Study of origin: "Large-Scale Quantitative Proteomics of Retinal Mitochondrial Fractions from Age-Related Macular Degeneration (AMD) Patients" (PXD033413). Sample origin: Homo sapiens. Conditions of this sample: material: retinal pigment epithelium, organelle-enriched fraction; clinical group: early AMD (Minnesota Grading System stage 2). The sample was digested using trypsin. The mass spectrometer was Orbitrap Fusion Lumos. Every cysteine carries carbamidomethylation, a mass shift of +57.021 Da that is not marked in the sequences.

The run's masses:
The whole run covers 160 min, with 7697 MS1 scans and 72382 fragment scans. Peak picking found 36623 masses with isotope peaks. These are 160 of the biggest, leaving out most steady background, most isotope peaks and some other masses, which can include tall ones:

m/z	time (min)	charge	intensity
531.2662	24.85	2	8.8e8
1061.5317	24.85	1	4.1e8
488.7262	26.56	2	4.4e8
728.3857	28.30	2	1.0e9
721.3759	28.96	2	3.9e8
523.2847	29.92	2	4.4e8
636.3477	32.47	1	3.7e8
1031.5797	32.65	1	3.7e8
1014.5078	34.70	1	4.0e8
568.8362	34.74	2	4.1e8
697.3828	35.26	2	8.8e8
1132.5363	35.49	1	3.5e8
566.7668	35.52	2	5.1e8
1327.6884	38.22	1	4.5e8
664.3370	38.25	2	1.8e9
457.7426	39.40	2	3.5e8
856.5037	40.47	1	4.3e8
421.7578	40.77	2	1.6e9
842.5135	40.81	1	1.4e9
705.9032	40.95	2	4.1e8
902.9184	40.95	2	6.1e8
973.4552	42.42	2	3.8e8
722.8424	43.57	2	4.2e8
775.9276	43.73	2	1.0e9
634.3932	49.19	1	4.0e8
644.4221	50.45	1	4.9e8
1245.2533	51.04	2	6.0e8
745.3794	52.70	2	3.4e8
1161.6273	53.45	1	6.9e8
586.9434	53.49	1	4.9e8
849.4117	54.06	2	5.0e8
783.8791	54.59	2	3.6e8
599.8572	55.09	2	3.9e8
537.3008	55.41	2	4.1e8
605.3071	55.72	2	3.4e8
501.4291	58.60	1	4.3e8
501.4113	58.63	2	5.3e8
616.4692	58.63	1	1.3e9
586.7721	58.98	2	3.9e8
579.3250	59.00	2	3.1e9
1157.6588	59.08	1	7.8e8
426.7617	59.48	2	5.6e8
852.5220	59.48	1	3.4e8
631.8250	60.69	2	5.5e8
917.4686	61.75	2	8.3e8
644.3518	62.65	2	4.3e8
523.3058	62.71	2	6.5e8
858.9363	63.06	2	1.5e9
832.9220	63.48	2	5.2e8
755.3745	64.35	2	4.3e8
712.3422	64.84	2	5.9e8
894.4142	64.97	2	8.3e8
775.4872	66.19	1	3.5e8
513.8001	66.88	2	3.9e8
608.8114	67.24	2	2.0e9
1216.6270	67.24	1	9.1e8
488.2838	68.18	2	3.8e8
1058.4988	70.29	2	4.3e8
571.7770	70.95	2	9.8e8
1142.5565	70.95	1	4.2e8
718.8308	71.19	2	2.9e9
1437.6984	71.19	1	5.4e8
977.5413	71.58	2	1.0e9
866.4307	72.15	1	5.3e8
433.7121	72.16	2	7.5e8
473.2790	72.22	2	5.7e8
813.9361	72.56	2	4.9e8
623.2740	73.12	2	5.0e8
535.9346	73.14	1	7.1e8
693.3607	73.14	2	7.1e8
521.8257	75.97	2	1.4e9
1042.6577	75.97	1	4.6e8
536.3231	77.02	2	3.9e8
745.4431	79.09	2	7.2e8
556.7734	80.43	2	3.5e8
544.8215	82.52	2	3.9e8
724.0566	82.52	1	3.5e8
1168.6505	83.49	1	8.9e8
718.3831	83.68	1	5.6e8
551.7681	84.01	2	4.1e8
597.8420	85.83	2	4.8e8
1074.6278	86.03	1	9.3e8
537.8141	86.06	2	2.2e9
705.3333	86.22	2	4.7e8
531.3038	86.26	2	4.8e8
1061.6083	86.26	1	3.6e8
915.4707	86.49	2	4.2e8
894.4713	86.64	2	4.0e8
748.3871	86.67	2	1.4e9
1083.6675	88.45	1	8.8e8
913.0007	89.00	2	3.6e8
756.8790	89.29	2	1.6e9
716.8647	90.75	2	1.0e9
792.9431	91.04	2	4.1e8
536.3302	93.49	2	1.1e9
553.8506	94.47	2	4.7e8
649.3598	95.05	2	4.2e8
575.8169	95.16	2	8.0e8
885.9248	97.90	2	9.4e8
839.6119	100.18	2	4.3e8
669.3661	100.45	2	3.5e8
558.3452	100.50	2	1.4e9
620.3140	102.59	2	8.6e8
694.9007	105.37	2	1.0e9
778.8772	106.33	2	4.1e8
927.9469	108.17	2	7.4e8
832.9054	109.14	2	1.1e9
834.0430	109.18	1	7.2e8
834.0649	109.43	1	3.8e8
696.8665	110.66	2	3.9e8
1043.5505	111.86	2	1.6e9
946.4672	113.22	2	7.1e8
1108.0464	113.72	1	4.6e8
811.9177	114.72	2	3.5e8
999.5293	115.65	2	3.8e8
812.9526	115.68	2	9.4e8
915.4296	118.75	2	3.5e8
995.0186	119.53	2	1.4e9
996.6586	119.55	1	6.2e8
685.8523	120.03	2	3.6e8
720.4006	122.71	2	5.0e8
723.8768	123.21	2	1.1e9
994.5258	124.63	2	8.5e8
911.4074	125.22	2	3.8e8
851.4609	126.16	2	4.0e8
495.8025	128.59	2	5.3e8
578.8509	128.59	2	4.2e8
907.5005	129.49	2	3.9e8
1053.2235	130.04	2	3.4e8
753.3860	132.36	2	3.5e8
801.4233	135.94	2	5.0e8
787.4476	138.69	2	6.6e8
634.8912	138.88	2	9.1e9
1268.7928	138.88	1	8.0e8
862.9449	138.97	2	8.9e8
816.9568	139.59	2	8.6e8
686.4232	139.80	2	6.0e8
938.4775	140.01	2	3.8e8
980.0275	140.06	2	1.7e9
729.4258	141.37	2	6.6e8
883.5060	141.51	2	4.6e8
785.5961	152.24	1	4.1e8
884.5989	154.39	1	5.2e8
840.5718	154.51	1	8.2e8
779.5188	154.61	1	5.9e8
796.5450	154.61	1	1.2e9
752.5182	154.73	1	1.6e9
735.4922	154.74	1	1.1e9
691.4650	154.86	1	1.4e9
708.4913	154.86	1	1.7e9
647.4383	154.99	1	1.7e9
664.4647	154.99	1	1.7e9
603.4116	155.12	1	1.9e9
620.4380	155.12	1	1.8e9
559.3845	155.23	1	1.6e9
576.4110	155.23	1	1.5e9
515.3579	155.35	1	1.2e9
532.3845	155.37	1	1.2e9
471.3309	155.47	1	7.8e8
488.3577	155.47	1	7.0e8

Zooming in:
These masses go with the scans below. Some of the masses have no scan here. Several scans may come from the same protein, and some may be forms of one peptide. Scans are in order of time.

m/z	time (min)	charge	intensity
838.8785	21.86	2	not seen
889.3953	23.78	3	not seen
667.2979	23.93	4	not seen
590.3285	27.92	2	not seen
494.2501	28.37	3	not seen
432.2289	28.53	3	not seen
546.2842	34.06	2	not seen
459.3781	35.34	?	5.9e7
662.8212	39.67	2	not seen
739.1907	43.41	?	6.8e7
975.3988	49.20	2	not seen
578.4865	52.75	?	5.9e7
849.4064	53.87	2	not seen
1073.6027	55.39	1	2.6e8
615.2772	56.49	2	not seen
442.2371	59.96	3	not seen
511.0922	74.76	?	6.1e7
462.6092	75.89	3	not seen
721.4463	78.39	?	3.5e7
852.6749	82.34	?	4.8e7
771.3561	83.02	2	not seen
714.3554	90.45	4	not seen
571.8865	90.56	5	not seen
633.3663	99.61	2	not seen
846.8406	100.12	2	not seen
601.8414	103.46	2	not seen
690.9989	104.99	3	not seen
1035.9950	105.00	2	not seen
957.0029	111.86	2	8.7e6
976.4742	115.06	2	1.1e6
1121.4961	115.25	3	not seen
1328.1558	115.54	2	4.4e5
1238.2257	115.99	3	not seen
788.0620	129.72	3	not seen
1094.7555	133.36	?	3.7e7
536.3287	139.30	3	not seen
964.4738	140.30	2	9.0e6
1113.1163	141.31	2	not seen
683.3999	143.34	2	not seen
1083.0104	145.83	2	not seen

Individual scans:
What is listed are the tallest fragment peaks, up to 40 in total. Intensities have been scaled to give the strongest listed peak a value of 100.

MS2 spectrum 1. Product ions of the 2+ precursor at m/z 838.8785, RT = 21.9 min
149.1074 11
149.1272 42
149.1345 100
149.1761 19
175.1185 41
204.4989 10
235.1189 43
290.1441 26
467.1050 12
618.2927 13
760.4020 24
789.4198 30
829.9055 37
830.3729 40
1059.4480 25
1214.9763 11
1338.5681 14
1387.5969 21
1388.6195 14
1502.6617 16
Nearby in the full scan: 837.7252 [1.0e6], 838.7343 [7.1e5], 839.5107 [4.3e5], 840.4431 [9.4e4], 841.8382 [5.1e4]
Labelled peaks: 175.1185 = y1 | 235.1189 = b2 | 290.1441 = y2 | 618.2927 = y5 | 830.3729 = parent-NH3(2+) | 1059.4480 = b9 | 1338.5681 = y11-NH3 | 1387.5969 = b12 | 1502.6617 = b13
Top hit: PHSPQYPHDGRDDR (confidence 80%)

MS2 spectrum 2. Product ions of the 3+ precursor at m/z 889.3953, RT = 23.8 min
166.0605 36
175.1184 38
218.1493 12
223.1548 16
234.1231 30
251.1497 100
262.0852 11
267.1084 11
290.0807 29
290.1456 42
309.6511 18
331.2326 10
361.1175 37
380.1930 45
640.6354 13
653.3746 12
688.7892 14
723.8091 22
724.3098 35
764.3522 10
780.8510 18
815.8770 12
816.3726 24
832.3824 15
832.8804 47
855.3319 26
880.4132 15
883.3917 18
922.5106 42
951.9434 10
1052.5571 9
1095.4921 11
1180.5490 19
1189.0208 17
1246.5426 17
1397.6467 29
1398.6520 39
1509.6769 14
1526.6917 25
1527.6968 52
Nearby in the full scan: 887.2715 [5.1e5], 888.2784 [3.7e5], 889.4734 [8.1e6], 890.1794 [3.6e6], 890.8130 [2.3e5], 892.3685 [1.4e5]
Labelled peaks: 175.1184 = y1 | 262.0852 = a2 | 290.0807 = b2 | 290.1456 = y2 | 309.6511 = y5(2+) | 361.1175 = b3 | 883.3917 = parent-H2O(3+) | 1095.4921 = y19-NH3(2+) | 1180.5490 = y21-NH3(2+) | 1189.0208 = b21(2+) | 1246.5426 = b22(2+)
Top hit: CEAVTADSRPHSPQYPHDGRDDR (confidence 60%)
Looks chimeric with: IHEGCEEPATHNALAK (2+), giving 218.1493 = y2 | 251.1497 = b2 | 331.2326 = y3 | 380.1930 = b3 | 653.3746 = y6 | 855.3319 = b7 | 922.5106 = y9 | 1397.6467 = y13 | 1526.6917 = y14

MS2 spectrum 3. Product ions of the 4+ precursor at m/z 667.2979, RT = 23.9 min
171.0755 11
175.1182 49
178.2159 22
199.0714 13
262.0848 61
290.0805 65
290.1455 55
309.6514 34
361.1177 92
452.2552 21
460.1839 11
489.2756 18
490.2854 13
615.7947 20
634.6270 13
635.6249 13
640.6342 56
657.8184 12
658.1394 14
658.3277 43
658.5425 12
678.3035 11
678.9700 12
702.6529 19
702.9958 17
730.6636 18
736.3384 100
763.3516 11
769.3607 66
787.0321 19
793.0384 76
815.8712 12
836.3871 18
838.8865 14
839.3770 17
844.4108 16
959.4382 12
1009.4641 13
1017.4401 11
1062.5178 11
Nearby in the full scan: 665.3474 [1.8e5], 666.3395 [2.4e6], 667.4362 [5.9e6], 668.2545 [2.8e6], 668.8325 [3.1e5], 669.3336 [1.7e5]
Labelled peaks: 175.1182 = y1 | 262.0848 = a2 | 290.0805 = b2 | 290.1455 = y2 | 309.6514 = y5(2+) | 361.1177 = b3 | 460.1839 = b4 | 640.6342 = y16(3+) | 678.3035 = y11(2+) | 678.9700 = y17(3+) | 736.3384 = y19(3+) | 769.3607 = y20(3+) | 793.0384 = y21(3+) | 838.8865 = y14(2+)
Top hit: CEAVTADSRPHSPQYPHDGRDDR (confidence 99%)

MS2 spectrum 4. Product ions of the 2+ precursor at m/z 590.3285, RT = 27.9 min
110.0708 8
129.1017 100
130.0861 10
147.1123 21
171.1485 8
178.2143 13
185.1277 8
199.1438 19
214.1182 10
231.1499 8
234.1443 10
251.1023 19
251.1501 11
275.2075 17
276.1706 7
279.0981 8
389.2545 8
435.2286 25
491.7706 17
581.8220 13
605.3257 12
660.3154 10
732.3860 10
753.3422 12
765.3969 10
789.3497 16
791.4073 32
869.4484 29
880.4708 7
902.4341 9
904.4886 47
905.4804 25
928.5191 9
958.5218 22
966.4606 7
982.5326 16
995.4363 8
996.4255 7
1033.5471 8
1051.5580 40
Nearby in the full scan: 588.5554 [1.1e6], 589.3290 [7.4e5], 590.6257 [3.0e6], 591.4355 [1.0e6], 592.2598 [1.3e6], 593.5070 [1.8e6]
Labelled peaks: 129.1017 = y1-H2O | 130.0861 = y1-NH3 | 147.1123 = y1 | 275.2075 = y2 | 276.1706 = b2 | 389.2545 = b3 | 581.8220 = parent-NH3(2+) | 605.3257 = y5 | 791.4073 = y6 | 904.4886 = y7 | 1033.5471 = b8 | 1051.5580 = y8
Top hit: KFIWNSEKK (confidence 99%)

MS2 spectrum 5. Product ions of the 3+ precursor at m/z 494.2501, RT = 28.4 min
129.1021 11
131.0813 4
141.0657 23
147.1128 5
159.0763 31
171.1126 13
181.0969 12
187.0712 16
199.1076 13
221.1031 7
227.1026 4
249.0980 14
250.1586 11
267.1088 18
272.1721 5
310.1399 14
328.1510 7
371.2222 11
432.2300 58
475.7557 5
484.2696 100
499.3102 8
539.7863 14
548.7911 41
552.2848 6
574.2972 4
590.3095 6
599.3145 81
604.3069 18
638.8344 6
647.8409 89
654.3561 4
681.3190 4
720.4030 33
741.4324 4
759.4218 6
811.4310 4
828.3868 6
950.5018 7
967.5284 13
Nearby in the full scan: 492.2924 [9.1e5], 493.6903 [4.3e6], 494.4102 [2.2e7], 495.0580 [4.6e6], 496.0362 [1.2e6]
Labelled peaks: 159.0763 = a2 | 171.1126 = int. PT-CO | 181.0969 = int. PT-H2O | 187.0712 = b2 | 199.1076 = int. PT | 227.1026 = int. EP | 250.1586 = y4(2+) | 272.1721 = y2 | 310.1399 = int. EPT-H2O | 328.1510 = int. EPT | 371.2222 = y6(2+) | 432.2300 = y11(3+) | 475.7557 = y8-NH3(2+) | 484.2696 = y8(2+) | 499.3102 = y4 | 539.7863 = y9-H2O(2+) | 548.7911 = y9(2+) | 590.3095 = y10-H2O(2+) | 599.3145 = y10(2+) | 638.8344 = y11-H2O(2+) | 647.8409 = y11(2+) | 741.4324 = y6 | 950.5018 = y8-NH3 | 967.5284 = y8
Top hit: GEPTEPEIEARPR (confidence 99%)

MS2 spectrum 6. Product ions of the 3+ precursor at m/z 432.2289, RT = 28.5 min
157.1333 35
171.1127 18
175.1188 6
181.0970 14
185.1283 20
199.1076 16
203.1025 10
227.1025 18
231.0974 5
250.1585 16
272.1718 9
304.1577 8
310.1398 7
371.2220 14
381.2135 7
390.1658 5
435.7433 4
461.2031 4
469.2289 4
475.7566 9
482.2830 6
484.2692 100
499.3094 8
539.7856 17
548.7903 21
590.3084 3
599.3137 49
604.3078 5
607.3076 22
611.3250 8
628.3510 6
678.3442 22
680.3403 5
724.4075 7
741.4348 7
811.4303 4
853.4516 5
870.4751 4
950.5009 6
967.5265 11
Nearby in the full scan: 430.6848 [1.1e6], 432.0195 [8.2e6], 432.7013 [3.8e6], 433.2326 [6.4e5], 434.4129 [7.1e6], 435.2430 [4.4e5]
Relative to scan 5, the neutral mass is about 186.06 Da lighter. Shared peaks include that scan's y4, y4(2+), y6, y6(2+), y8, y8(2+), y9(2+) and y10(2+).
Labelled peaks: 171.1127 = a2 | 175.1188 = y1 | 181.0970 = b2-H2O | 199.1076 = b2 | 203.1025 = int. TE-CO | 227.1025 = int. EP | 231.0974 = int. TE | 250.1585 = y4(2+) | 272.1718 = y2 | 310.1398 = b3-H2O | 371.2220 = y6(2+) | 435.7433 = y7(2+) | 469.2289 = int. EPEI | 475.7566 = y8-NH3(2+) | 482.2830 = y4-NH3 | 484.2692 = y8(2+) | 499.3094 = y4 | 539.7856 = y9-H2O(2+) | 548.7903 = y9(2+) | 590.3084 = y10-H2O(2+) | 599.3137 = y10(2+) | 611.3250 = y5-NH3 | 628.3510 = y5 | 724.4075 = y6-NH3 | 741.4348 = y6 | 853.4516 = y7-NH3 | 870.4751 = y7 | 950.5009 = y8-NH3 | 967.5265 = y8
Top hit: PTEPEIEARPR (confidence 99%)

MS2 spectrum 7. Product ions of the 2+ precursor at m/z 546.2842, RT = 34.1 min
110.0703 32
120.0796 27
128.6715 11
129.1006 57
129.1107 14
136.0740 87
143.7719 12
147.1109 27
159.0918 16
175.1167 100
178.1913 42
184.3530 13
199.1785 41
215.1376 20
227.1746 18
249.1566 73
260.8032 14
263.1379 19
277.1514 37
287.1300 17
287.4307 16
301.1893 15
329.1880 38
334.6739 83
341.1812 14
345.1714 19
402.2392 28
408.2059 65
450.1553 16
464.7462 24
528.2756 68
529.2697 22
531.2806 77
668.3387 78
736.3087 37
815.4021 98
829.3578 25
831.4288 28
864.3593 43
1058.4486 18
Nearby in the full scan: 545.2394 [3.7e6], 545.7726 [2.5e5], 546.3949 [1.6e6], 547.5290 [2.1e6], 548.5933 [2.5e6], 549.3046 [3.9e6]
Labelled peaks: 110.0703 = imm. H | 120.0796 = imm. F | 129.1107 = imm. R | 136.0740 = imm. Y | 175.1167 = y1 | 249.1566 = a2 | 277.1514 = b2 | 334.6739 = y5(2+) | 402.2392 = y3 | 408.2059 = y6(2+) | 464.7462 = y7(2+) | 531.2806 = y4 | 668.3387 = y5 | 815.4021 = y6
Top hit: YLFHEVQR (confidence 99%)

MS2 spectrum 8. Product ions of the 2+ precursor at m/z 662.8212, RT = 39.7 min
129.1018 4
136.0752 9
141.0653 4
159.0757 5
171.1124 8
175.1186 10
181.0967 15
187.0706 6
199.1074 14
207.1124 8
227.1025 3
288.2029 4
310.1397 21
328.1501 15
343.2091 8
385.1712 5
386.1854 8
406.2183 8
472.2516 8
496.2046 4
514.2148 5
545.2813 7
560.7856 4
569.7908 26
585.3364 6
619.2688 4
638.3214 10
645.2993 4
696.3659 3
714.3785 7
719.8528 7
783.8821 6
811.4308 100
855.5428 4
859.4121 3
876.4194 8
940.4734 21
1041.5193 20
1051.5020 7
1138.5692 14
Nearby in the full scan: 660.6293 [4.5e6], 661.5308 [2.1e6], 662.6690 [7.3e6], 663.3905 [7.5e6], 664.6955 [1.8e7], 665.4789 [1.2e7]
Compared with scan 5, the neutral mass is about 156.10 Da lighter. The peaks in common include scan 5's b2. Shifted by that mass, divided by the ion's charge: that scan's y4 to 343.2091 (y3 here), y6 to 585.3364 (y5 here), y8 to 811.4308 (y7 here), y8(2+) to 406.2183 (y7(2+) here), y11(2+) to 569.7908 (y10(2+) here).
Labelled peaks: 159.0757 = a2 | 171.1124 = int. PT-CO | 181.0967 = int. PT-H2O | 187.0706 = b2 | 199.1074 = int. PT | 227.1025 = int. EP | 310.1397 = int. EPT-H2O | 328.1501 = int. EPT | 343.2091 = y3 | 385.1712 = b4 | 406.2183 = y7(2+) | 472.2516 = y4 | 496.2046 = b5-H2O | 514.2148 = b5 | 560.7856 = y10-H2O(2+) | 569.7908 = y10(2+) | 585.3364 = y5 | 696.3659 = y6-H2O | 714.3785 = y6 | 811.4308 = y7 | 940.4734 = y8 | 1041.5193 = y9 | 1138.5692 = y10
Top hit: GEPTEPEIEARP (confidence 99%)

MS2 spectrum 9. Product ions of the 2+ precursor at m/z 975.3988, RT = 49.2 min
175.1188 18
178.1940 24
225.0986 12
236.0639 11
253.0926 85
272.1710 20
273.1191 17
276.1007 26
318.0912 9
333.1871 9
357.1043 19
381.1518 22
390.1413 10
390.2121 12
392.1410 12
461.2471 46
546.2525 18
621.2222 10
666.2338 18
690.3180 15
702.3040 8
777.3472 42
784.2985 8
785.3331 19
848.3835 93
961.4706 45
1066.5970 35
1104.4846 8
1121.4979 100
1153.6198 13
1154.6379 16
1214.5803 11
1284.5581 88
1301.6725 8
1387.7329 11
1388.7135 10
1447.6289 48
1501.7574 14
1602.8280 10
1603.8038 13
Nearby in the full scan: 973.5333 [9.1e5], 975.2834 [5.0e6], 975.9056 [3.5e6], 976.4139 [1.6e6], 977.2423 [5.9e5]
Labelled peaks: 175.1188 = y1 | 273.1191 = int. SGQ | 318.0912 = b3 | 333.1871 = y3 | 357.1043 = b4-H2O | 390.2121 = y4 | 461.2471 = y5 | 666.2338 = b6 | 690.3180 = y7 | 777.3472 = y8 | 848.3835 = y9 | 961.4706 = y10 | 1104.4846 = y11-NH3 | 1121.4979 = y11 | 1284.5581 = y12 | 1447.6289 = y13
Top hit: DDSGQYYCIASNDAGSAR (confidence 99%)

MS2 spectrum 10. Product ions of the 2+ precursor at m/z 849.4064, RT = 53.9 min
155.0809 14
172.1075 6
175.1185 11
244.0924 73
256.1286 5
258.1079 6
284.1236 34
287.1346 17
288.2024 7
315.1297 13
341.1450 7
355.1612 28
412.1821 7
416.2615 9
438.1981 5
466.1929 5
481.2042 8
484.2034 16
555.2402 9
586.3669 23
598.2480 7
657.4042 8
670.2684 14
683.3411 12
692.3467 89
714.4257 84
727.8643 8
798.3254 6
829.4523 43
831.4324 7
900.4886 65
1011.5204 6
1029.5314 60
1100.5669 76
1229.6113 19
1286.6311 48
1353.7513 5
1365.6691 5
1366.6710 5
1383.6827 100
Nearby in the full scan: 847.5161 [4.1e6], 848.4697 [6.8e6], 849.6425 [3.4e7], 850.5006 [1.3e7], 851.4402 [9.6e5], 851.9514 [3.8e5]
Labelled peaks: 155.0809 = int. PG | 175.1185 = y1 | 244.0924 = b3 | 258.1079 = int. GEA | 284.1236 = int. DAP | 287.1346 = a4 | 288.2024 = y2 | 315.1297 = b4 | 341.1450 = int. GDAP | 355.1612 = int. APGE | 412.1821 = b5 | 416.2615 = y3 | 484.2034 = int. PGEAE | 555.2402 = int. PGEAEA | 586.3669 = y5 | 598.2480 = b7 | 657.4042 = y6 | 683.3411 = y14-H2O(2+) | 692.3467 = y14(2+) | 714.4257 = y7 | 727.8643 = y15(2+) | 798.3254 = b9 | 829.4523 = y8 | 900.4886 = y9 | 1011.5204 = y10-H2O | 1029.5314 = y10 | 1100.5669 = y11 | 1229.6113 = y12 | 1286.6311 = y13 | 1365.6691 = y14-H2O | 1366.6710 = y14-H2O 13C | 1383.6827 = y14
Top hit: AGDAPGEAEADGAGLQLR (confidence 99%)

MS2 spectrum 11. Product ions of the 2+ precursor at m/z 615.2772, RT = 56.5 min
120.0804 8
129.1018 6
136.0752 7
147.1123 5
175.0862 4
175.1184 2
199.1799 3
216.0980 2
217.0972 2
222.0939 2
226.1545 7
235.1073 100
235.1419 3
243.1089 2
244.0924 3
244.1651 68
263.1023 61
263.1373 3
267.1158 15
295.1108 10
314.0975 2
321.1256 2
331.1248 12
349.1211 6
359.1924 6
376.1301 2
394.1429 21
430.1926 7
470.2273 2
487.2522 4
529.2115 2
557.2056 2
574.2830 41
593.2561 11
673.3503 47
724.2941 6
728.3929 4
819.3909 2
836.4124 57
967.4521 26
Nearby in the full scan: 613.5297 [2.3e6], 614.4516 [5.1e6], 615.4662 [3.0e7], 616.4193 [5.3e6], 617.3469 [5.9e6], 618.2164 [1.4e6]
Labelled peaks: 120.0804 = imm. F | 129.1018 = y1-H2O | 136.0752 = imm. Y | 147.1123 = y1 | 216.0980 = int. SQ | 226.1545 = y2-H2O | 235.1073 = a2 | 235.1419 = int. YV-CO | 244.0924 = int. QD | 244.1651 = y2 | 263.1023 = b2 | 263.1373 = int. YV | 267.1158 = int. MY-CO | 295.1108 = int. MY | 331.1248 = int. SQD | 359.1924 = y3 | 376.1301 = b3-H2O | 394.1429 = b3 | 430.1926 = int. VSQD | 470.2273 = y4-NH3 | 487.2522 = y4 | 529.2115 = a4 | 557.2056 = b4 | 574.2830 = y5 | 673.3503 = y6 | 819.3909 = y7-NH3 | 836.4124 = y7 | 967.4521 = y8
Top hit: DFMYVSQDPK (confidence 99%)

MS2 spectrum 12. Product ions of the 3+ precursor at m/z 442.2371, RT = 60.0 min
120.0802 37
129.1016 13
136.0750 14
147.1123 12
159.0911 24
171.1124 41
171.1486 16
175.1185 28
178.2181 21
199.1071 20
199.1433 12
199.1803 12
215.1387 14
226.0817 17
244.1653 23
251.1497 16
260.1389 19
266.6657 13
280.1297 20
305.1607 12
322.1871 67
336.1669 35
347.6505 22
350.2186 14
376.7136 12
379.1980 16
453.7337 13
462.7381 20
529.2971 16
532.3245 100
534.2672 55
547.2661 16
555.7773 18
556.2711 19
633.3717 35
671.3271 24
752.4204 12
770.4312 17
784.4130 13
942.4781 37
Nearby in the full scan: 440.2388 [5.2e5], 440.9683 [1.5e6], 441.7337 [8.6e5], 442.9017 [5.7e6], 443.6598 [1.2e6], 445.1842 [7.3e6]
Labelled peaks: 120.0802 = imm. F | 175.1185 = y1 | 226.0817 = b2-H2O | 305.1607 = y2-NH3 | 322.1871 = y2 | 336.1669 = y5(2+) | 350.2186 = int. VIH | 534.2672 = y4 | 671.3271 = y5 | 784.4130 = y6
Top hit: ENVVVIHPDFR (confidence 99%)

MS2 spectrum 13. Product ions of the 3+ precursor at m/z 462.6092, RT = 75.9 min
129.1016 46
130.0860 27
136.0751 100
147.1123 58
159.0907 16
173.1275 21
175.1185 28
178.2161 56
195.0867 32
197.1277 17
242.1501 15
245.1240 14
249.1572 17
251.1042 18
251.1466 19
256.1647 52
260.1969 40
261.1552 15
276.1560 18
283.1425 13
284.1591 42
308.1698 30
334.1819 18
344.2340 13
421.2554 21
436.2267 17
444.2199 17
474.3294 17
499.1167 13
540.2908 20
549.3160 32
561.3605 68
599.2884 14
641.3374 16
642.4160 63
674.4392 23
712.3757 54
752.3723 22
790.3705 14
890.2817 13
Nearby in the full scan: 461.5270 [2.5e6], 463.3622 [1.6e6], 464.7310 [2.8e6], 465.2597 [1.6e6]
Labelled peaks: 129.1016 = y1-H2O | 130.0860 = y1-NH3 | 136.0751 = imm. Y | 147.1123 = y1 | 195.0867 = int. GH | 242.1501 = int. IQ | 260.1969 = y2 | 308.1698 = b3 | 421.2554 = b4 | 436.2267 = int. GHIQ | 474.3294 = y4 | 549.3160 = b5 | 561.3605 = y5 | 674.4392 = y6 | 712.3757 = b6
Top hit: IGHIQYLSTIIK (confidence 99%)

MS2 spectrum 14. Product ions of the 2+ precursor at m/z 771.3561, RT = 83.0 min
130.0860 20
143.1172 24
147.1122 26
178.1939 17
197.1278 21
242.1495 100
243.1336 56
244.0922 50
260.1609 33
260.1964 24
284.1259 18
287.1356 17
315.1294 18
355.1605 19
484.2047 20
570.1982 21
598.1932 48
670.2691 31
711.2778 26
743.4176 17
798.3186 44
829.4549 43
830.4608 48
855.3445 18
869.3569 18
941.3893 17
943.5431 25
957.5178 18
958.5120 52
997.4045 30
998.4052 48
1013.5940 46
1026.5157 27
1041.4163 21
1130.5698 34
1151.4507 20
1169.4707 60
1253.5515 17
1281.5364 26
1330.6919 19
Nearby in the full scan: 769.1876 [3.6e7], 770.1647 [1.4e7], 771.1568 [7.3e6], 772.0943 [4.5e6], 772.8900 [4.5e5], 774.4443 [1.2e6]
Against scan 10, the neutral mass is about 156.10 Da lighter. Shared peaks include that scan's b3, b4 and b9. Moved by the same mass: scan 10's y3 to 260.1609 (y2 here).
Labelled peaks: 242.1495 = y2-H2O | 243.1336 = y2-NH3 | 244.0922 = b3 | 260.1609 = y2 | 284.1259 = int. DAP | 287.1356 = a4 | 315.1294 = b4 | 355.1605 = int. APGE | 484.2047 = int. PGEAE | 798.3186 = b9 | 869.3569 = b10 | 1041.4163 = b12 | 1151.4507 = b14-H2O | 1169.4707 = b14
Top hit: AGDAPGEAEADGAGLQL (confidence 90%)

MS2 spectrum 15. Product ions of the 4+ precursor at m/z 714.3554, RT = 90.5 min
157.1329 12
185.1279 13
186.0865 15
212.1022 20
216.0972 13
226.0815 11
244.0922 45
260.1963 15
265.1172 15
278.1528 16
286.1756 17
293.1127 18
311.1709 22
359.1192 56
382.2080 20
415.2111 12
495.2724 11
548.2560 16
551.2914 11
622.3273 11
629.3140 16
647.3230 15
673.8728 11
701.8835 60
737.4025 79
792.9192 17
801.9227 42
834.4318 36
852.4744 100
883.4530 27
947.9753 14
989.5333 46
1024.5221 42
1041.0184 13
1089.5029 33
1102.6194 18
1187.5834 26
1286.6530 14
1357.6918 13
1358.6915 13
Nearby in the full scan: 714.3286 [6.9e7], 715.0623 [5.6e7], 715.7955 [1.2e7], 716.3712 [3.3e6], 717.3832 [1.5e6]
Labelled peaks: 157.1329 = a2 | 185.1279 = b2 | 186.0865 = int. QG | 265.1172 = int. EY-CO | 278.1528 = y2 | 286.1756 = b3 | 293.1127 = int. EY | 415.2111 = y3 | 495.2724 = y8(2+) | 548.2560 = b5 | 629.3140 = b6-H2O | 647.3230 = b6 | 701.8835 = y13(2+) | 737.4025 = y14(2+) | 792.9192 = y15-H2O(2+) | 801.9227 = y15(2+) | 852.4744 = y7 | 883.4530 = y16(2+) | 947.9753 = y17(2+) | 989.5333 = y8 | 1089.5029 = b10 | 1102.6194 = y9
Top hit: LATMMVQGQEYEAGGSVIHPLNLHMK (confidence 99%)
Looks chimeric with: NEDIPNVAVYPHNGMIDLK (3+), giving 244.0922 = b2 | 260.1963 = y2 | 359.1192 = b3 | 1024.5221 = y9 | 1187.5834 = y10 | 1286.6530 = y11 | 1357.6918 = y12

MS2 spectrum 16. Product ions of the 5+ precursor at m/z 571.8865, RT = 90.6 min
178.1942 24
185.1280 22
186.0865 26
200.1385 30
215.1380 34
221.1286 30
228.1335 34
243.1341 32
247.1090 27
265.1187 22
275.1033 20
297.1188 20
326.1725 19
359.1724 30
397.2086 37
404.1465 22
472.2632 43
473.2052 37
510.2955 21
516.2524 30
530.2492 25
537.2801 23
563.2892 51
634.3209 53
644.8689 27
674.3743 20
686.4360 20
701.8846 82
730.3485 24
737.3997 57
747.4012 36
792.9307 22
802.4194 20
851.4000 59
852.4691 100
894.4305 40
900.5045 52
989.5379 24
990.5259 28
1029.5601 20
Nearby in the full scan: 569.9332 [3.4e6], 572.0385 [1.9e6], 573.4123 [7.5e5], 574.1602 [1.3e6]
Labelled peaks: 185.1280 = b2 | 186.0865 = int. AGG | 359.1724 = int. MVQ | 530.2492 = b5-H2O | 644.8689 = y11(2+) | 701.8846 = y13(2+) | 737.3997 = y14(2+) | 792.9307 = y15-H2O(2+) | 852.4691 = y7 | 989.5379 = y8
Top hit: LATMMVQGQEYEAGGSVIHPLNLHMK at M+1 (confidence 60%)

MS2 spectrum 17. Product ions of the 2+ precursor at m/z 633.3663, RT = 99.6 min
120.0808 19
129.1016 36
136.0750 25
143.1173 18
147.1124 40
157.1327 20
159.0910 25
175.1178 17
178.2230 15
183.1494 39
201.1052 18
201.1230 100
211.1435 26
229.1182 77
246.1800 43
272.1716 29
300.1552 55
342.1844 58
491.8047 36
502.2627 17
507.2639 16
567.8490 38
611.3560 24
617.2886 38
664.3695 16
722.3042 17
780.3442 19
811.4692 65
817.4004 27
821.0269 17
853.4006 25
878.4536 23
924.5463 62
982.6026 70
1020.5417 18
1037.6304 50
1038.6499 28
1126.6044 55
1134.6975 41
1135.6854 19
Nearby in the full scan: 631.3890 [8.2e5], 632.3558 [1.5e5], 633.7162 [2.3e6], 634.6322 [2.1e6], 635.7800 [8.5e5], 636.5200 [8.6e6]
Labelled peaks: 129.1016 = y1-H2O | 147.1124 = y1 | 201.1052 = a2 | 246.1800 = y2 | 342.1844 = b3 | 567.8490 = y10(2+) | 611.3560 = y5 | 811.4692 = y7 | 924.5463 = y8 | 1020.5417 = b9 | 1037.6304 = y9 | 1134.6975 = y10
Top hit: MPLLSLHLDVK (confidence 99%)

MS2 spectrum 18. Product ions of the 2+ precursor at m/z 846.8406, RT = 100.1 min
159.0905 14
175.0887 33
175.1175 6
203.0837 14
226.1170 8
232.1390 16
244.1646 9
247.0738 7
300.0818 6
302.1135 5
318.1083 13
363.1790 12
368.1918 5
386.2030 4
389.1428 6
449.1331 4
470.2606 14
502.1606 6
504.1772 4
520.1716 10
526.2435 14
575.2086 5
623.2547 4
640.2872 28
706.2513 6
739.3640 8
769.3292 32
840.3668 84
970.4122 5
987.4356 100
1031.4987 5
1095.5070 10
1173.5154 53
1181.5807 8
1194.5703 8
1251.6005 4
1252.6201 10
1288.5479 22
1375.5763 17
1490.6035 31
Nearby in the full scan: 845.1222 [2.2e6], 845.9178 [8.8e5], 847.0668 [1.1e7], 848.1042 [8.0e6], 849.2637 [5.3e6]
Labelled peaks: 159.0905 = imm. W | 175.0887 = a2 | 175.1175 = y1 | 203.0837 = b2 | 232.1390 = y2 | 247.0738 = int. MD | 302.1135 = int. DW | 318.1083 = b3 | 363.1790 = y3 | 389.1428 = int. SDW | 449.1331 = int. MDSD | 502.1606 = b5-H2O | 520.1716 = b5 | 526.2435 = y4 | 623.2547 = y5-NH3 | 640.2872 = y5 | 706.2513 = b6 | 769.3292 = y6 | 840.3668 = y7 | 970.4122 = y8-NH3 | 987.4356 = y8 | 1173.5154 = y9 | 1288.5479 = y10 | 1375.5763 = y11 | 1490.6035 = y12
Top hit: AMDSDWFAENYMGR (confidence 99%)

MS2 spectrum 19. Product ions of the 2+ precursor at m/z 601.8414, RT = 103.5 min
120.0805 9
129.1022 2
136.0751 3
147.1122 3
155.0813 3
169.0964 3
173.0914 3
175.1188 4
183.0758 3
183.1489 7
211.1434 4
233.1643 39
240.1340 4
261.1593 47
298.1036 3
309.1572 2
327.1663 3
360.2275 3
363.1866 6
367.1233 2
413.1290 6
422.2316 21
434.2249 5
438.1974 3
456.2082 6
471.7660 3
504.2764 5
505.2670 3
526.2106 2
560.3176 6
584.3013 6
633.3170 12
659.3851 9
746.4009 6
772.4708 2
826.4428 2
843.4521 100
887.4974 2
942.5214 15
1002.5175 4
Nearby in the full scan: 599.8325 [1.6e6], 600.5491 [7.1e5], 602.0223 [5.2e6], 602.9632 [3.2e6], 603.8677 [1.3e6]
Labelled peaks: 120.0805 = imm. F | 175.1188 = y1 | 183.1489 = int. PI-CO | 211.1434 = int. PI | 233.1643 = a2 | 261.1593 = b2 | 360.2275 = b3 | 422.2316 = y7(2+) | 471.7660 = y8(2+) | 504.2764 = y4 | 633.3170 = y5 | 746.4009 = y6 | 843.4521 = y7 | 942.5214 = y8
Top hit: FLVPIESIER (confidence 99%)
Looks chimeric with: EADDIVNWLK (2+), giving 147.1122 = y1 | 560.3176 = y4 | 659.3851 = y5 | 772.4708 = y6 | 887.4974 = y7 | 1002.5175 = y8

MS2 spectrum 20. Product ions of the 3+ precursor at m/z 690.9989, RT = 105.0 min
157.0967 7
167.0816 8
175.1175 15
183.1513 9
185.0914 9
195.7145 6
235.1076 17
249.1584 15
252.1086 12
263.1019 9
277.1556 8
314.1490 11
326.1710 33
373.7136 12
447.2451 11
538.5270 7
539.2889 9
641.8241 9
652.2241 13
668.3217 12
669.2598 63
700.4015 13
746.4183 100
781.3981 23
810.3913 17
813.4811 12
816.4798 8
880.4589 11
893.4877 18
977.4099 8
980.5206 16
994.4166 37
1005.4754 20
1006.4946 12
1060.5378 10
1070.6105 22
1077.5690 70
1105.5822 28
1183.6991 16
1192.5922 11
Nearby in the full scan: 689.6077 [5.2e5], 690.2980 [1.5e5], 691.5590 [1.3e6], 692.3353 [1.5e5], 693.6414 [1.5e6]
Labelled peaks: 157.0967 = int. PS-CO | 167.0816 = int. PS-H2O | 175.1175 = y1 | 185.0914 = int. PS | 235.1076 = int. SF | 252.1086 = b2 | 326.1710 = int. DPL | 373.7136 = y6(2+) | 447.2451 = y7(2+) | 539.2889 = y9(2+) | 652.2241 = b6-NH3 | 669.2598 = b6 | 746.4183 = y6 | 893.4877 = y7 | 977.4099 = b9-NH3 | 980.5206 = y8 | 994.4166 = b9 | 1060.5378 = y9-NH3 | 1077.5690 = y9 | 1192.5922 = y10
Top hit: HNTNSDPLDPSFPVEFVR (confidence 90%)

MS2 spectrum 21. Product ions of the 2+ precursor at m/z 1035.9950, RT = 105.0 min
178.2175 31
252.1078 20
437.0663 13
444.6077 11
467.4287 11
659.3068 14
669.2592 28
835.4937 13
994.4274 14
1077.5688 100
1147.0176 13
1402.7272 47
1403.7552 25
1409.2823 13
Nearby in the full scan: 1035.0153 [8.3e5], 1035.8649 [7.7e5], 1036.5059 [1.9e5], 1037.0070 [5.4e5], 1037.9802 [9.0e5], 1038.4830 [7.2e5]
The same neutral mass as scan 20, in a different charge state and at about the same time. Shared peaks include that scan's b2, b6, b9 and y9.
Labelled peaks: 252.1078 = b2 | 669.2592 = b6 | 994.4274 = b9 | 1077.5688 = y9 | 1402.7272 = y12
Top hit: HNTNSDPLDPSFPVEFVR (confidence 60%)

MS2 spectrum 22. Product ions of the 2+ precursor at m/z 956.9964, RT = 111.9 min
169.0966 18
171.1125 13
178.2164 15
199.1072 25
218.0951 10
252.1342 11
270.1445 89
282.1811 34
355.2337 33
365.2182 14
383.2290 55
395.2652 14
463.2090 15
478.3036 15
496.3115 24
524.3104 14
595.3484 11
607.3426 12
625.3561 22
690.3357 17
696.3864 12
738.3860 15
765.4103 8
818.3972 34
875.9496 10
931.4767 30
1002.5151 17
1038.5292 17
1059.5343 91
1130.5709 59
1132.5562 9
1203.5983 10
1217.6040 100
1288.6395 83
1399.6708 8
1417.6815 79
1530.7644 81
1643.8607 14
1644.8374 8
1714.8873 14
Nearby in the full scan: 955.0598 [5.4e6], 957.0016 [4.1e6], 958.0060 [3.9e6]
Labelled peaks: 169.0966 = int. PA | 171.1125 = a2 | 199.1072 = b2 | 252.1342 = b3-H2O | 270.1445 = b3 | 282.1811 = int. PAI | 355.2337 = a4 | 365.2182 = b4-H2O | 383.2290 = b4 | 395.2652 = int. PAIL | 463.2090 = y4 | 478.3036 = b5-H2O | 496.3115 = b5 | 524.3104 = int. PAILE | 595.3484 = int. PAILEA | 607.3426 = b6-H2O | 625.3561 = b6 | 690.3357 = y6 | 696.3864 = b7 | 765.4103 = b8-H2O | 818.3972 = y7 | 931.4767 = y8 | 1002.5151 = y9 | 1059.5343 = y10 | 1130.5709 = y11 | 1217.6040 = y12 | 1288.6395 = y13 | 1399.6708 = y14-H2O | 1417.6815 = y14 | 1530.7644 = y15 | 1643.8607 = y16 | 1714.8873 = y17
Top hit: TPAILEASAGAIQNLCAGR (confidence 99%)

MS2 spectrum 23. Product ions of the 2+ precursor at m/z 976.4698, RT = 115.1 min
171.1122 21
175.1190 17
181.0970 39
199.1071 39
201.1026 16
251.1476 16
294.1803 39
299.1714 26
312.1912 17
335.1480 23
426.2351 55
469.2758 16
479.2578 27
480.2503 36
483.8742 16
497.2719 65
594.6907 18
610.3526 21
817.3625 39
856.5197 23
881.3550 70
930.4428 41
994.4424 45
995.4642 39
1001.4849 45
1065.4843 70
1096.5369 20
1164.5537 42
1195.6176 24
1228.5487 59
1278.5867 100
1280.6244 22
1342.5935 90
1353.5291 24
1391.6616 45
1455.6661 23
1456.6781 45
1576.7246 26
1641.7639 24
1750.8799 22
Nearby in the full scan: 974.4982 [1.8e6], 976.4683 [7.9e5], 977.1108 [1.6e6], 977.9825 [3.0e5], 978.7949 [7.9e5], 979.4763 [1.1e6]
Labelled peaks: 171.1122 = a2 | 175.1190 = y1 | 181.0970 = b2-H2O | 199.1071 = b2 | 294.1803 = b3-H2O | 299.1714 = int. INA | 312.1912 = b3 | 335.1480 = y2 | 426.2351 = b4 | 469.2758 = a5 | 479.2578 = b5-H2O | 480.2503 = b5-NH3 | 497.2719 = b5 | 610.3526 = b6 | 817.3625 = y7-CH4SO | 881.3550 = y7 | 930.4428 = y8-CH4SO | 994.4424 = y8 | 1001.4849 = y9-CH4SO | 1065.4843 = y9 | 1228.5487 = y10 | 1278.5867 = y11-CH4SO | 1342.5935 = y11 | 1391.6616 = y12-CH4SO | 1455.6661 = y12
Top hit: PTINAINYALGNEM(ox)VCR (confidence 99%)

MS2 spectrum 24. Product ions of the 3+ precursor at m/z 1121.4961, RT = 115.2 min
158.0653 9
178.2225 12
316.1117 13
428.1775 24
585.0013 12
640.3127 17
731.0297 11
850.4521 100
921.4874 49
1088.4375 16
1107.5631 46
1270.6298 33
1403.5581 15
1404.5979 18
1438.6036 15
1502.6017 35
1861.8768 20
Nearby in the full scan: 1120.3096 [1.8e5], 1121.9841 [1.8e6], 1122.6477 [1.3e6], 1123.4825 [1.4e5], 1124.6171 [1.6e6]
Labelled peaks: 316.1117 = int. GEE | 428.1775 = int. PSDQ | 640.3127 = y5 | 850.4521 = y7 | 921.4874 = y8 | 1088.4375 = b8 | 1107.5631 = y9 | 1270.6298 = y10 | 1403.5581 = b11 | 1502.6017 = b12
Top hit: LRSY(ph)EDMIGEEVPSDQYYWAPLAQHER (confidence 45%) or LRS(ph)YEDMIGEEVPSDQYYWAPLAQHER (confidence 40%)
Localization is not certain.

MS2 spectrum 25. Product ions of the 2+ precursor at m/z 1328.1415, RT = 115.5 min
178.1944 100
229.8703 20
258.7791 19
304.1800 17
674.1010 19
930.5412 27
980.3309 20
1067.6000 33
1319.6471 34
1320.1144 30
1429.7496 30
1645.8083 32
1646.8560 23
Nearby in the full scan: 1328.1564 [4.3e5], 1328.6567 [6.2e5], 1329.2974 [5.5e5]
Labelled peaks: 930.5412 = y9 | 1067.6000 = y10 | 1319.6471 = parent-NH3(2+) | 1429.7496 = y13 | 1645.8083 = y15
Top hit: GAGYTFGQDISETFNHANGLTLVSR (confidence 60%)

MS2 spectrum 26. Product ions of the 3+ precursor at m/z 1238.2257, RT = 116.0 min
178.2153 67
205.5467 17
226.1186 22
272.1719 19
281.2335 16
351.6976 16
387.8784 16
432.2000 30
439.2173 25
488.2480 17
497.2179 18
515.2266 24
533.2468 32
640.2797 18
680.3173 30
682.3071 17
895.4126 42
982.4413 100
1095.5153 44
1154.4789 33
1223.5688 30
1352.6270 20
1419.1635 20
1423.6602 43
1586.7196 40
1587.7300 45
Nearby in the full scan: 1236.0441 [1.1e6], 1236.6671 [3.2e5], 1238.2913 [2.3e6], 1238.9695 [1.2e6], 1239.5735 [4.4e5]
Labelled peaks: none
Top hit: unassigned
Several fragments fit a peptide of similar m/z: CPGSLPEGQNNPQVCPYNLYAEQLSGSAFTCPR (3+), giving 272.1719 = y2 | 432.2000 = y3 | 515.2266 = b5 | 533.2468 = y4 | 680.3173 = y5 | 895.4126 = y8 | 982.4413 = y9 | 1352.6270 = y12 | 1423.6602 = y13 | 1586.7196 = y14

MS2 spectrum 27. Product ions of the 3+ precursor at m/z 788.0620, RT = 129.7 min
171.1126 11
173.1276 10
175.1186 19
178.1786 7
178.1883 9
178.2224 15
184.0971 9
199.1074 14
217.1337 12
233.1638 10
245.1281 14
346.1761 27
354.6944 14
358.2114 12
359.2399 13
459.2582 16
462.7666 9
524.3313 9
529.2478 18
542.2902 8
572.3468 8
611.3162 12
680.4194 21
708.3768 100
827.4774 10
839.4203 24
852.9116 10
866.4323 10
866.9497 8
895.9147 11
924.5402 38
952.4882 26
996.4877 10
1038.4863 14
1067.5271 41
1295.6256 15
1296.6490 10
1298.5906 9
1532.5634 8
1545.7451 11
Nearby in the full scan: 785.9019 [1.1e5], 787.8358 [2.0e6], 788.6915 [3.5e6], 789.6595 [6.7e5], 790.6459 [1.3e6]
Labelled peaks: 171.1126 = a2 | 175.1186 = y1 | 199.1074 = b2 | 217.1337 = int. PF-CO | 245.1281 = int. PF | 346.1761 = b3 | 354.6944 = y6(2+) | 358.2114 = int. PFL | 359.2399 = y3 | 459.2582 = b4 | 572.3468 = b5 | 611.3162 = y5 | 708.3768 = y6 | 839.4203 = y7 | 895.9147 = y15(2+) | 952.4882 = y8 | 1067.5271 = b10 | 1295.6256 = y10 | 1545.7451 = y12
Top hit: TPFLLSGTSYK(succ)DLMPHDLAR (confidence 90%)

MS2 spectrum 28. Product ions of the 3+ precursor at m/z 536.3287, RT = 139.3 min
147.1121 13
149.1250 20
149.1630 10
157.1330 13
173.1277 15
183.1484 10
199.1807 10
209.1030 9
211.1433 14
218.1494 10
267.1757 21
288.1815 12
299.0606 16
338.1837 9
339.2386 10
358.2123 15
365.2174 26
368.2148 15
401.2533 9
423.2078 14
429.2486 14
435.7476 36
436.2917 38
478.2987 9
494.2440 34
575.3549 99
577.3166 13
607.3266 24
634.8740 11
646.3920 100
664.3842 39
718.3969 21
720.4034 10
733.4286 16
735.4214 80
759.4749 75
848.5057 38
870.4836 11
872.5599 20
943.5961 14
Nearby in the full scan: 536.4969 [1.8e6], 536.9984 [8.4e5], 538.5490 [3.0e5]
Labelled peaks: 147.1121 = y1 | 183.1484 = int. IP-CO | 211.1433 = int. IP | 218.1494 = y2 | 267.1757 = b5(2+) | 288.1815 = y5(2+) | 339.2386 = b3 | 358.2123 = int. PLF | 365.2174 = y3 | 368.2148 = b7(2+) | 423.2078 = int. PPPM | 429.2486 = int. APLF | 436.2917 = b4 | 478.2987 = y4 | 494.2440 = int. PPPMA | 575.3549 = y5 | 607.3266 = int. PPPMAI | 634.8740 = y12(2+) | 646.3920 = y6 | 664.3842 = b6 | 718.3969 = b7-NH3 | 735.4214 = b7 | 759.4749 = y7 | 848.5057 = b8 | 872.5599 = y8 | 943.5961 = y9
Top hit: KIPPPMAIIAPLFAK (confidence 99%)

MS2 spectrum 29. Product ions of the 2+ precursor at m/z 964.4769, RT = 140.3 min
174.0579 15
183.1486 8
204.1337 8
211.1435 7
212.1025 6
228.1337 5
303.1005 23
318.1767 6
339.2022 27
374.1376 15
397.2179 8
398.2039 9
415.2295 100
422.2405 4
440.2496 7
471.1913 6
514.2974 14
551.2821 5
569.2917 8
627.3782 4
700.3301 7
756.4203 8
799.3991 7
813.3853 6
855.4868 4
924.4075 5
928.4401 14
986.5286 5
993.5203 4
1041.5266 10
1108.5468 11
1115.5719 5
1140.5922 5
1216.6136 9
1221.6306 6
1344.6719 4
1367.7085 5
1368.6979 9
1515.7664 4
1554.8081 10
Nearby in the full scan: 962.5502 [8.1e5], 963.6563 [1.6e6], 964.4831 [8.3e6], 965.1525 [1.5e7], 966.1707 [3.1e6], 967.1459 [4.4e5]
Labelled peaks: 174.0579 = b1 | 183.1486 = int. PL-CO | 204.1337 = y2 | 211.1435 = int. PL | 212.1025 = int. PN | 303.1005 = b2 | 318.1767 = y3 | 339.2022 = int. PLQ | 374.1376 = b3 | 397.2179 = y4-H2O | 398.2039 = y4-NH3 | 415.2295 = y4 | 440.2496 = int. PLQT | 471.1913 = b4 | 514.2974 = y5 | 569.2917 = int. PLQTE | 627.3782 = y6 | 700.3301 = int. PLQTEM | 756.4203 = y7 | 813.3853 = b7 | 855.4868 = y8 | 924.4075 = b8-H2O | 986.5286 = y9 | 1115.5719 = y10 | 1216.6136 = y11 | 1344.6719 = y12 | 1554.8081 = y14
Top hit: (ac)-MEAPLQTEMVELVPNGK (confidence 99%)

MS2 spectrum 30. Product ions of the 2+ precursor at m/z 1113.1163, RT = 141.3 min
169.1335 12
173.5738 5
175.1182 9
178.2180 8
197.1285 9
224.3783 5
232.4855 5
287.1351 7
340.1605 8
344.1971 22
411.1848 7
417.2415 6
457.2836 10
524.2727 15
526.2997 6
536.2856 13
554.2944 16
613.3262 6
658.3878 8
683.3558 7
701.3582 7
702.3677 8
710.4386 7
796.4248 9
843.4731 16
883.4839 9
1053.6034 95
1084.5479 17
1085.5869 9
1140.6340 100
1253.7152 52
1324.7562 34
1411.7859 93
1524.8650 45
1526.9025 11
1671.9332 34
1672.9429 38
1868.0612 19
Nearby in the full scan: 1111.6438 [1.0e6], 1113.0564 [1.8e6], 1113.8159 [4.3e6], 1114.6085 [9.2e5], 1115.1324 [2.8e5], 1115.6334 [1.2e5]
Labelled peaks: 169.1335 = int. PV-CO | 175.1182 = y1 | 197.1285 = int. PV | 287.1351 = y2-NH3 | 340.1605 = b5-H2O | 344.1971 = int. PVF | 417.2415 = y3 | 526.2997 = a7 | 536.2856 = b7-H2O | 554.2944 = b7 | 658.3878 = y5 | 683.3558 = b8-H2O | 701.3582 = b8 | 796.4248 = b9-H2O | 843.4731 = y7 | 1053.6034 = y9 | 1085.5869 = b12 | 1140.6340 = y10 | 1253.7152 = y11 | 1324.7562 = y12 | 1411.7859 = y13 | 1524.8650 = y14 | 1671.9332 = y15 | 1672.9429 = y15 13C | 1868.0612 = y17
Top hit: AAAGSPVFLSALSPLGQQLLER (confidence 99%)

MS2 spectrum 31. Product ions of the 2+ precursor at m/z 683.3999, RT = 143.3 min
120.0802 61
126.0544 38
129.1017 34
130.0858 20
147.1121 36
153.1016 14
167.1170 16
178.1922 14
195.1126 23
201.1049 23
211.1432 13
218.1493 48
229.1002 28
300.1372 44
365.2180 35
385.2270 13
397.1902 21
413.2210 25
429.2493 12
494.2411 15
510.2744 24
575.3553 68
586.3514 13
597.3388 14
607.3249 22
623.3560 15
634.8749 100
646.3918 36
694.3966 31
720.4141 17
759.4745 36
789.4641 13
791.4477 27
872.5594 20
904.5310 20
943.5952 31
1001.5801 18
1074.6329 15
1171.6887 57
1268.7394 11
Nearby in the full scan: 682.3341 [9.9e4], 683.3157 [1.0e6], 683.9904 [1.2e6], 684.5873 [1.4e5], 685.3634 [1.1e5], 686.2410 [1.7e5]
Against scan 28, this peptide measures about 241.18 Da lighter. The peaks in common include scan 28's y2, y3, y5, y6, y7, y8, y9 and y12(2+). Moved by the same mass: that scan's b4 to 195.1126 (b2 here), b7 to 494.2411 (b5 here), b8 to 607.3249 (b6 here).
Labelled peaks: 120.0802 = imm. F | 129.1017 = y1-H2O | 130.0858 = y1-NH3 | 147.1121 = y1 | 167.1170 = a2 | 195.1126 = b2 | 201.1049 = int. PM-CO | 211.1432 = int. PL | 218.1493 = y2 | 229.1002 = int. PM | 300.1372 = int. PMA | 365.2180 = y3 | 397.1902 = int. PPMA | 413.2210 = int. PMAI | 429.2493 = int. MAII | 494.2411 = b5 | 510.2744 = int. PPMAI | 575.3553 = y5 | 586.3514 = y11(2+) | 597.3388 = int. PMAIIA | 607.3249 = b6 | 623.3560 = int. PPMAII | 634.8749 = y12(2+) | 646.3918 = y6 | 720.4141 = b7 | 759.4745 = y7 | 791.4477 = b8 | 872.5594 = y8 | 943.5952 = y9 | 1001.5801 = b10 | 1074.6329 = y10 | 1171.6887 = y11 | 1268.7394 = y12
Top hit: PPPMAIIAPLFAK (confidence 99%)

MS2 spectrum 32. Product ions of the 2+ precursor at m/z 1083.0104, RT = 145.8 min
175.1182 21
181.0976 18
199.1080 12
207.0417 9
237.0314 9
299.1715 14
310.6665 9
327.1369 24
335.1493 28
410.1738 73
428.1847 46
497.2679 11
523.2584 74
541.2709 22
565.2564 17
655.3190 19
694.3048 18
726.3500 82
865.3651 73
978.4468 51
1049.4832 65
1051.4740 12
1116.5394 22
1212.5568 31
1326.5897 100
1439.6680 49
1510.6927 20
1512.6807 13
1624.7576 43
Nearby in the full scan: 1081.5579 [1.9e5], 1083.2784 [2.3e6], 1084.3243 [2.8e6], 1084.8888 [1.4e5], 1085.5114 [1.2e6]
Labelled peaks: none
Top hit: no peptide assigned

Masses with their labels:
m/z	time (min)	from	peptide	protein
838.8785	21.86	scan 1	PHSPQYPHDGRDDR (uncertain)	TYRP1, if the peptide is right
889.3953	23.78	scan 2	CEAVTADSRPHSPQYPHDGRDDR (uncertain)	TYRP1, if the peptide is right
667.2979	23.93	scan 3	CEAVTADSRPHSPQYPHDGRDDR	TYRP1
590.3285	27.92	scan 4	KFIWNSEKK	ATP1B1
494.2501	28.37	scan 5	GEPTEPEIEARPR	SLC16A8
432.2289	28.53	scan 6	PTEPEIEARPR	SLC16A8
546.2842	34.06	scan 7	YLFHEVQR	AMFR
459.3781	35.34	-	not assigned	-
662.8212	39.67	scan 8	GEPTEPEIEARP	SLC16A8
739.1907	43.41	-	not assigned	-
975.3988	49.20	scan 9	DDSGQYYCIASNDAGSAR	JAM3
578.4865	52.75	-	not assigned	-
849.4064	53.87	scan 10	AGDAPGEAEADGAGLQLR	SLC16A8
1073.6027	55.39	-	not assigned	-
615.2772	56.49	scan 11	DFMYVSQDPK	HADHB
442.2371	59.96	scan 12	ENVVVIHPDFR	VWA8
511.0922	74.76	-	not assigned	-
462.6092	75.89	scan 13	IGHIQYLSTIIK	NBEAL1
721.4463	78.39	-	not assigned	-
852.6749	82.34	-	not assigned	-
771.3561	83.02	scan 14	AGDAPGEAEADGAGLQL	SLC16A8
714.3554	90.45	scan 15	LATMMVQGQEYEAGGSVIHPLNLHMK	PCYOX1
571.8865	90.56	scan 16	LATMMVQGQEYEAGGSVIHPLNLHMK at M+1 (uncertain)	PCYOX1, if the peptide is right
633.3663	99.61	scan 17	MPLLSLHLDVK	COMMD8
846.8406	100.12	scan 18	AMDSDWFAENYMGR	HADHB
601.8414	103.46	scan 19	FLVPIESIER	ENDOG
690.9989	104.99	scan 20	HNTNSDPLDPSFPVEFVR	POMT2
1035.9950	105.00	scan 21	HNTNSDPLDPSFPVEFVR (uncertain)	POMT2, if the peptide is right
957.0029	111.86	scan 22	TPAILEASAGAIQNLCAGR	CTNND1
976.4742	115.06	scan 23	PTINAINYALGNEM(ox)VCR	RGR
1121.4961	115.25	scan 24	LRSY(ph)EDMIGEEVPSDQYYWAPLAQHER (site uncertain)	CTNND1
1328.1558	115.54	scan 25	GAGYTFGQDISETFNHANGLTLVSR (uncertain)	PPP2CA (or a close relative), if the peptide is right
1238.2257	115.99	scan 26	not assigned	-
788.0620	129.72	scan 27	TPFLLSGTSYK(succ)DLMPHDLAR	HADHB
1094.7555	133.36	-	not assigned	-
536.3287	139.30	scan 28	KIPPPMAIIAPLFAK	RRH
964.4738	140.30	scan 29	(ac)-MEAPLQTEMVELVPNGK	SLC38A3
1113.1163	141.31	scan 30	AAAGSPVFLSALSPLGQQLLER	SLC16A8
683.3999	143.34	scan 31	PPPMAIIAPLFAK	RRH
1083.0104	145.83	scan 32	not assigned	-

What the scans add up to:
- Scans 5, 6, 8, 10, 14 and 30: 6 peptides of Monocarboxylate transporter 3 (SLC16A8, O95907). These scans cover residues 149-170, 213-230 and 486-498 of its 504 residues.
- Scans 11, 18 and 27: 3 peptides of Trifunctional enzyme subunit beta, mitochondrial (HADHB, P55084). These scans cover residues 62-81, 339-348 and 392-405 of its 474 residues.
- Scans 22 and 24: 2 peptides of Catenin delta-1 (CTNND1, O60716). These scans cover residues 318-344 and 677-695 of its 968 residues.
- Scans 28 and 31: 2 peptides of Visual pigment-like receptor peropsin (RRH, O14718). These scans cover residues 270-284 of its 337 residues.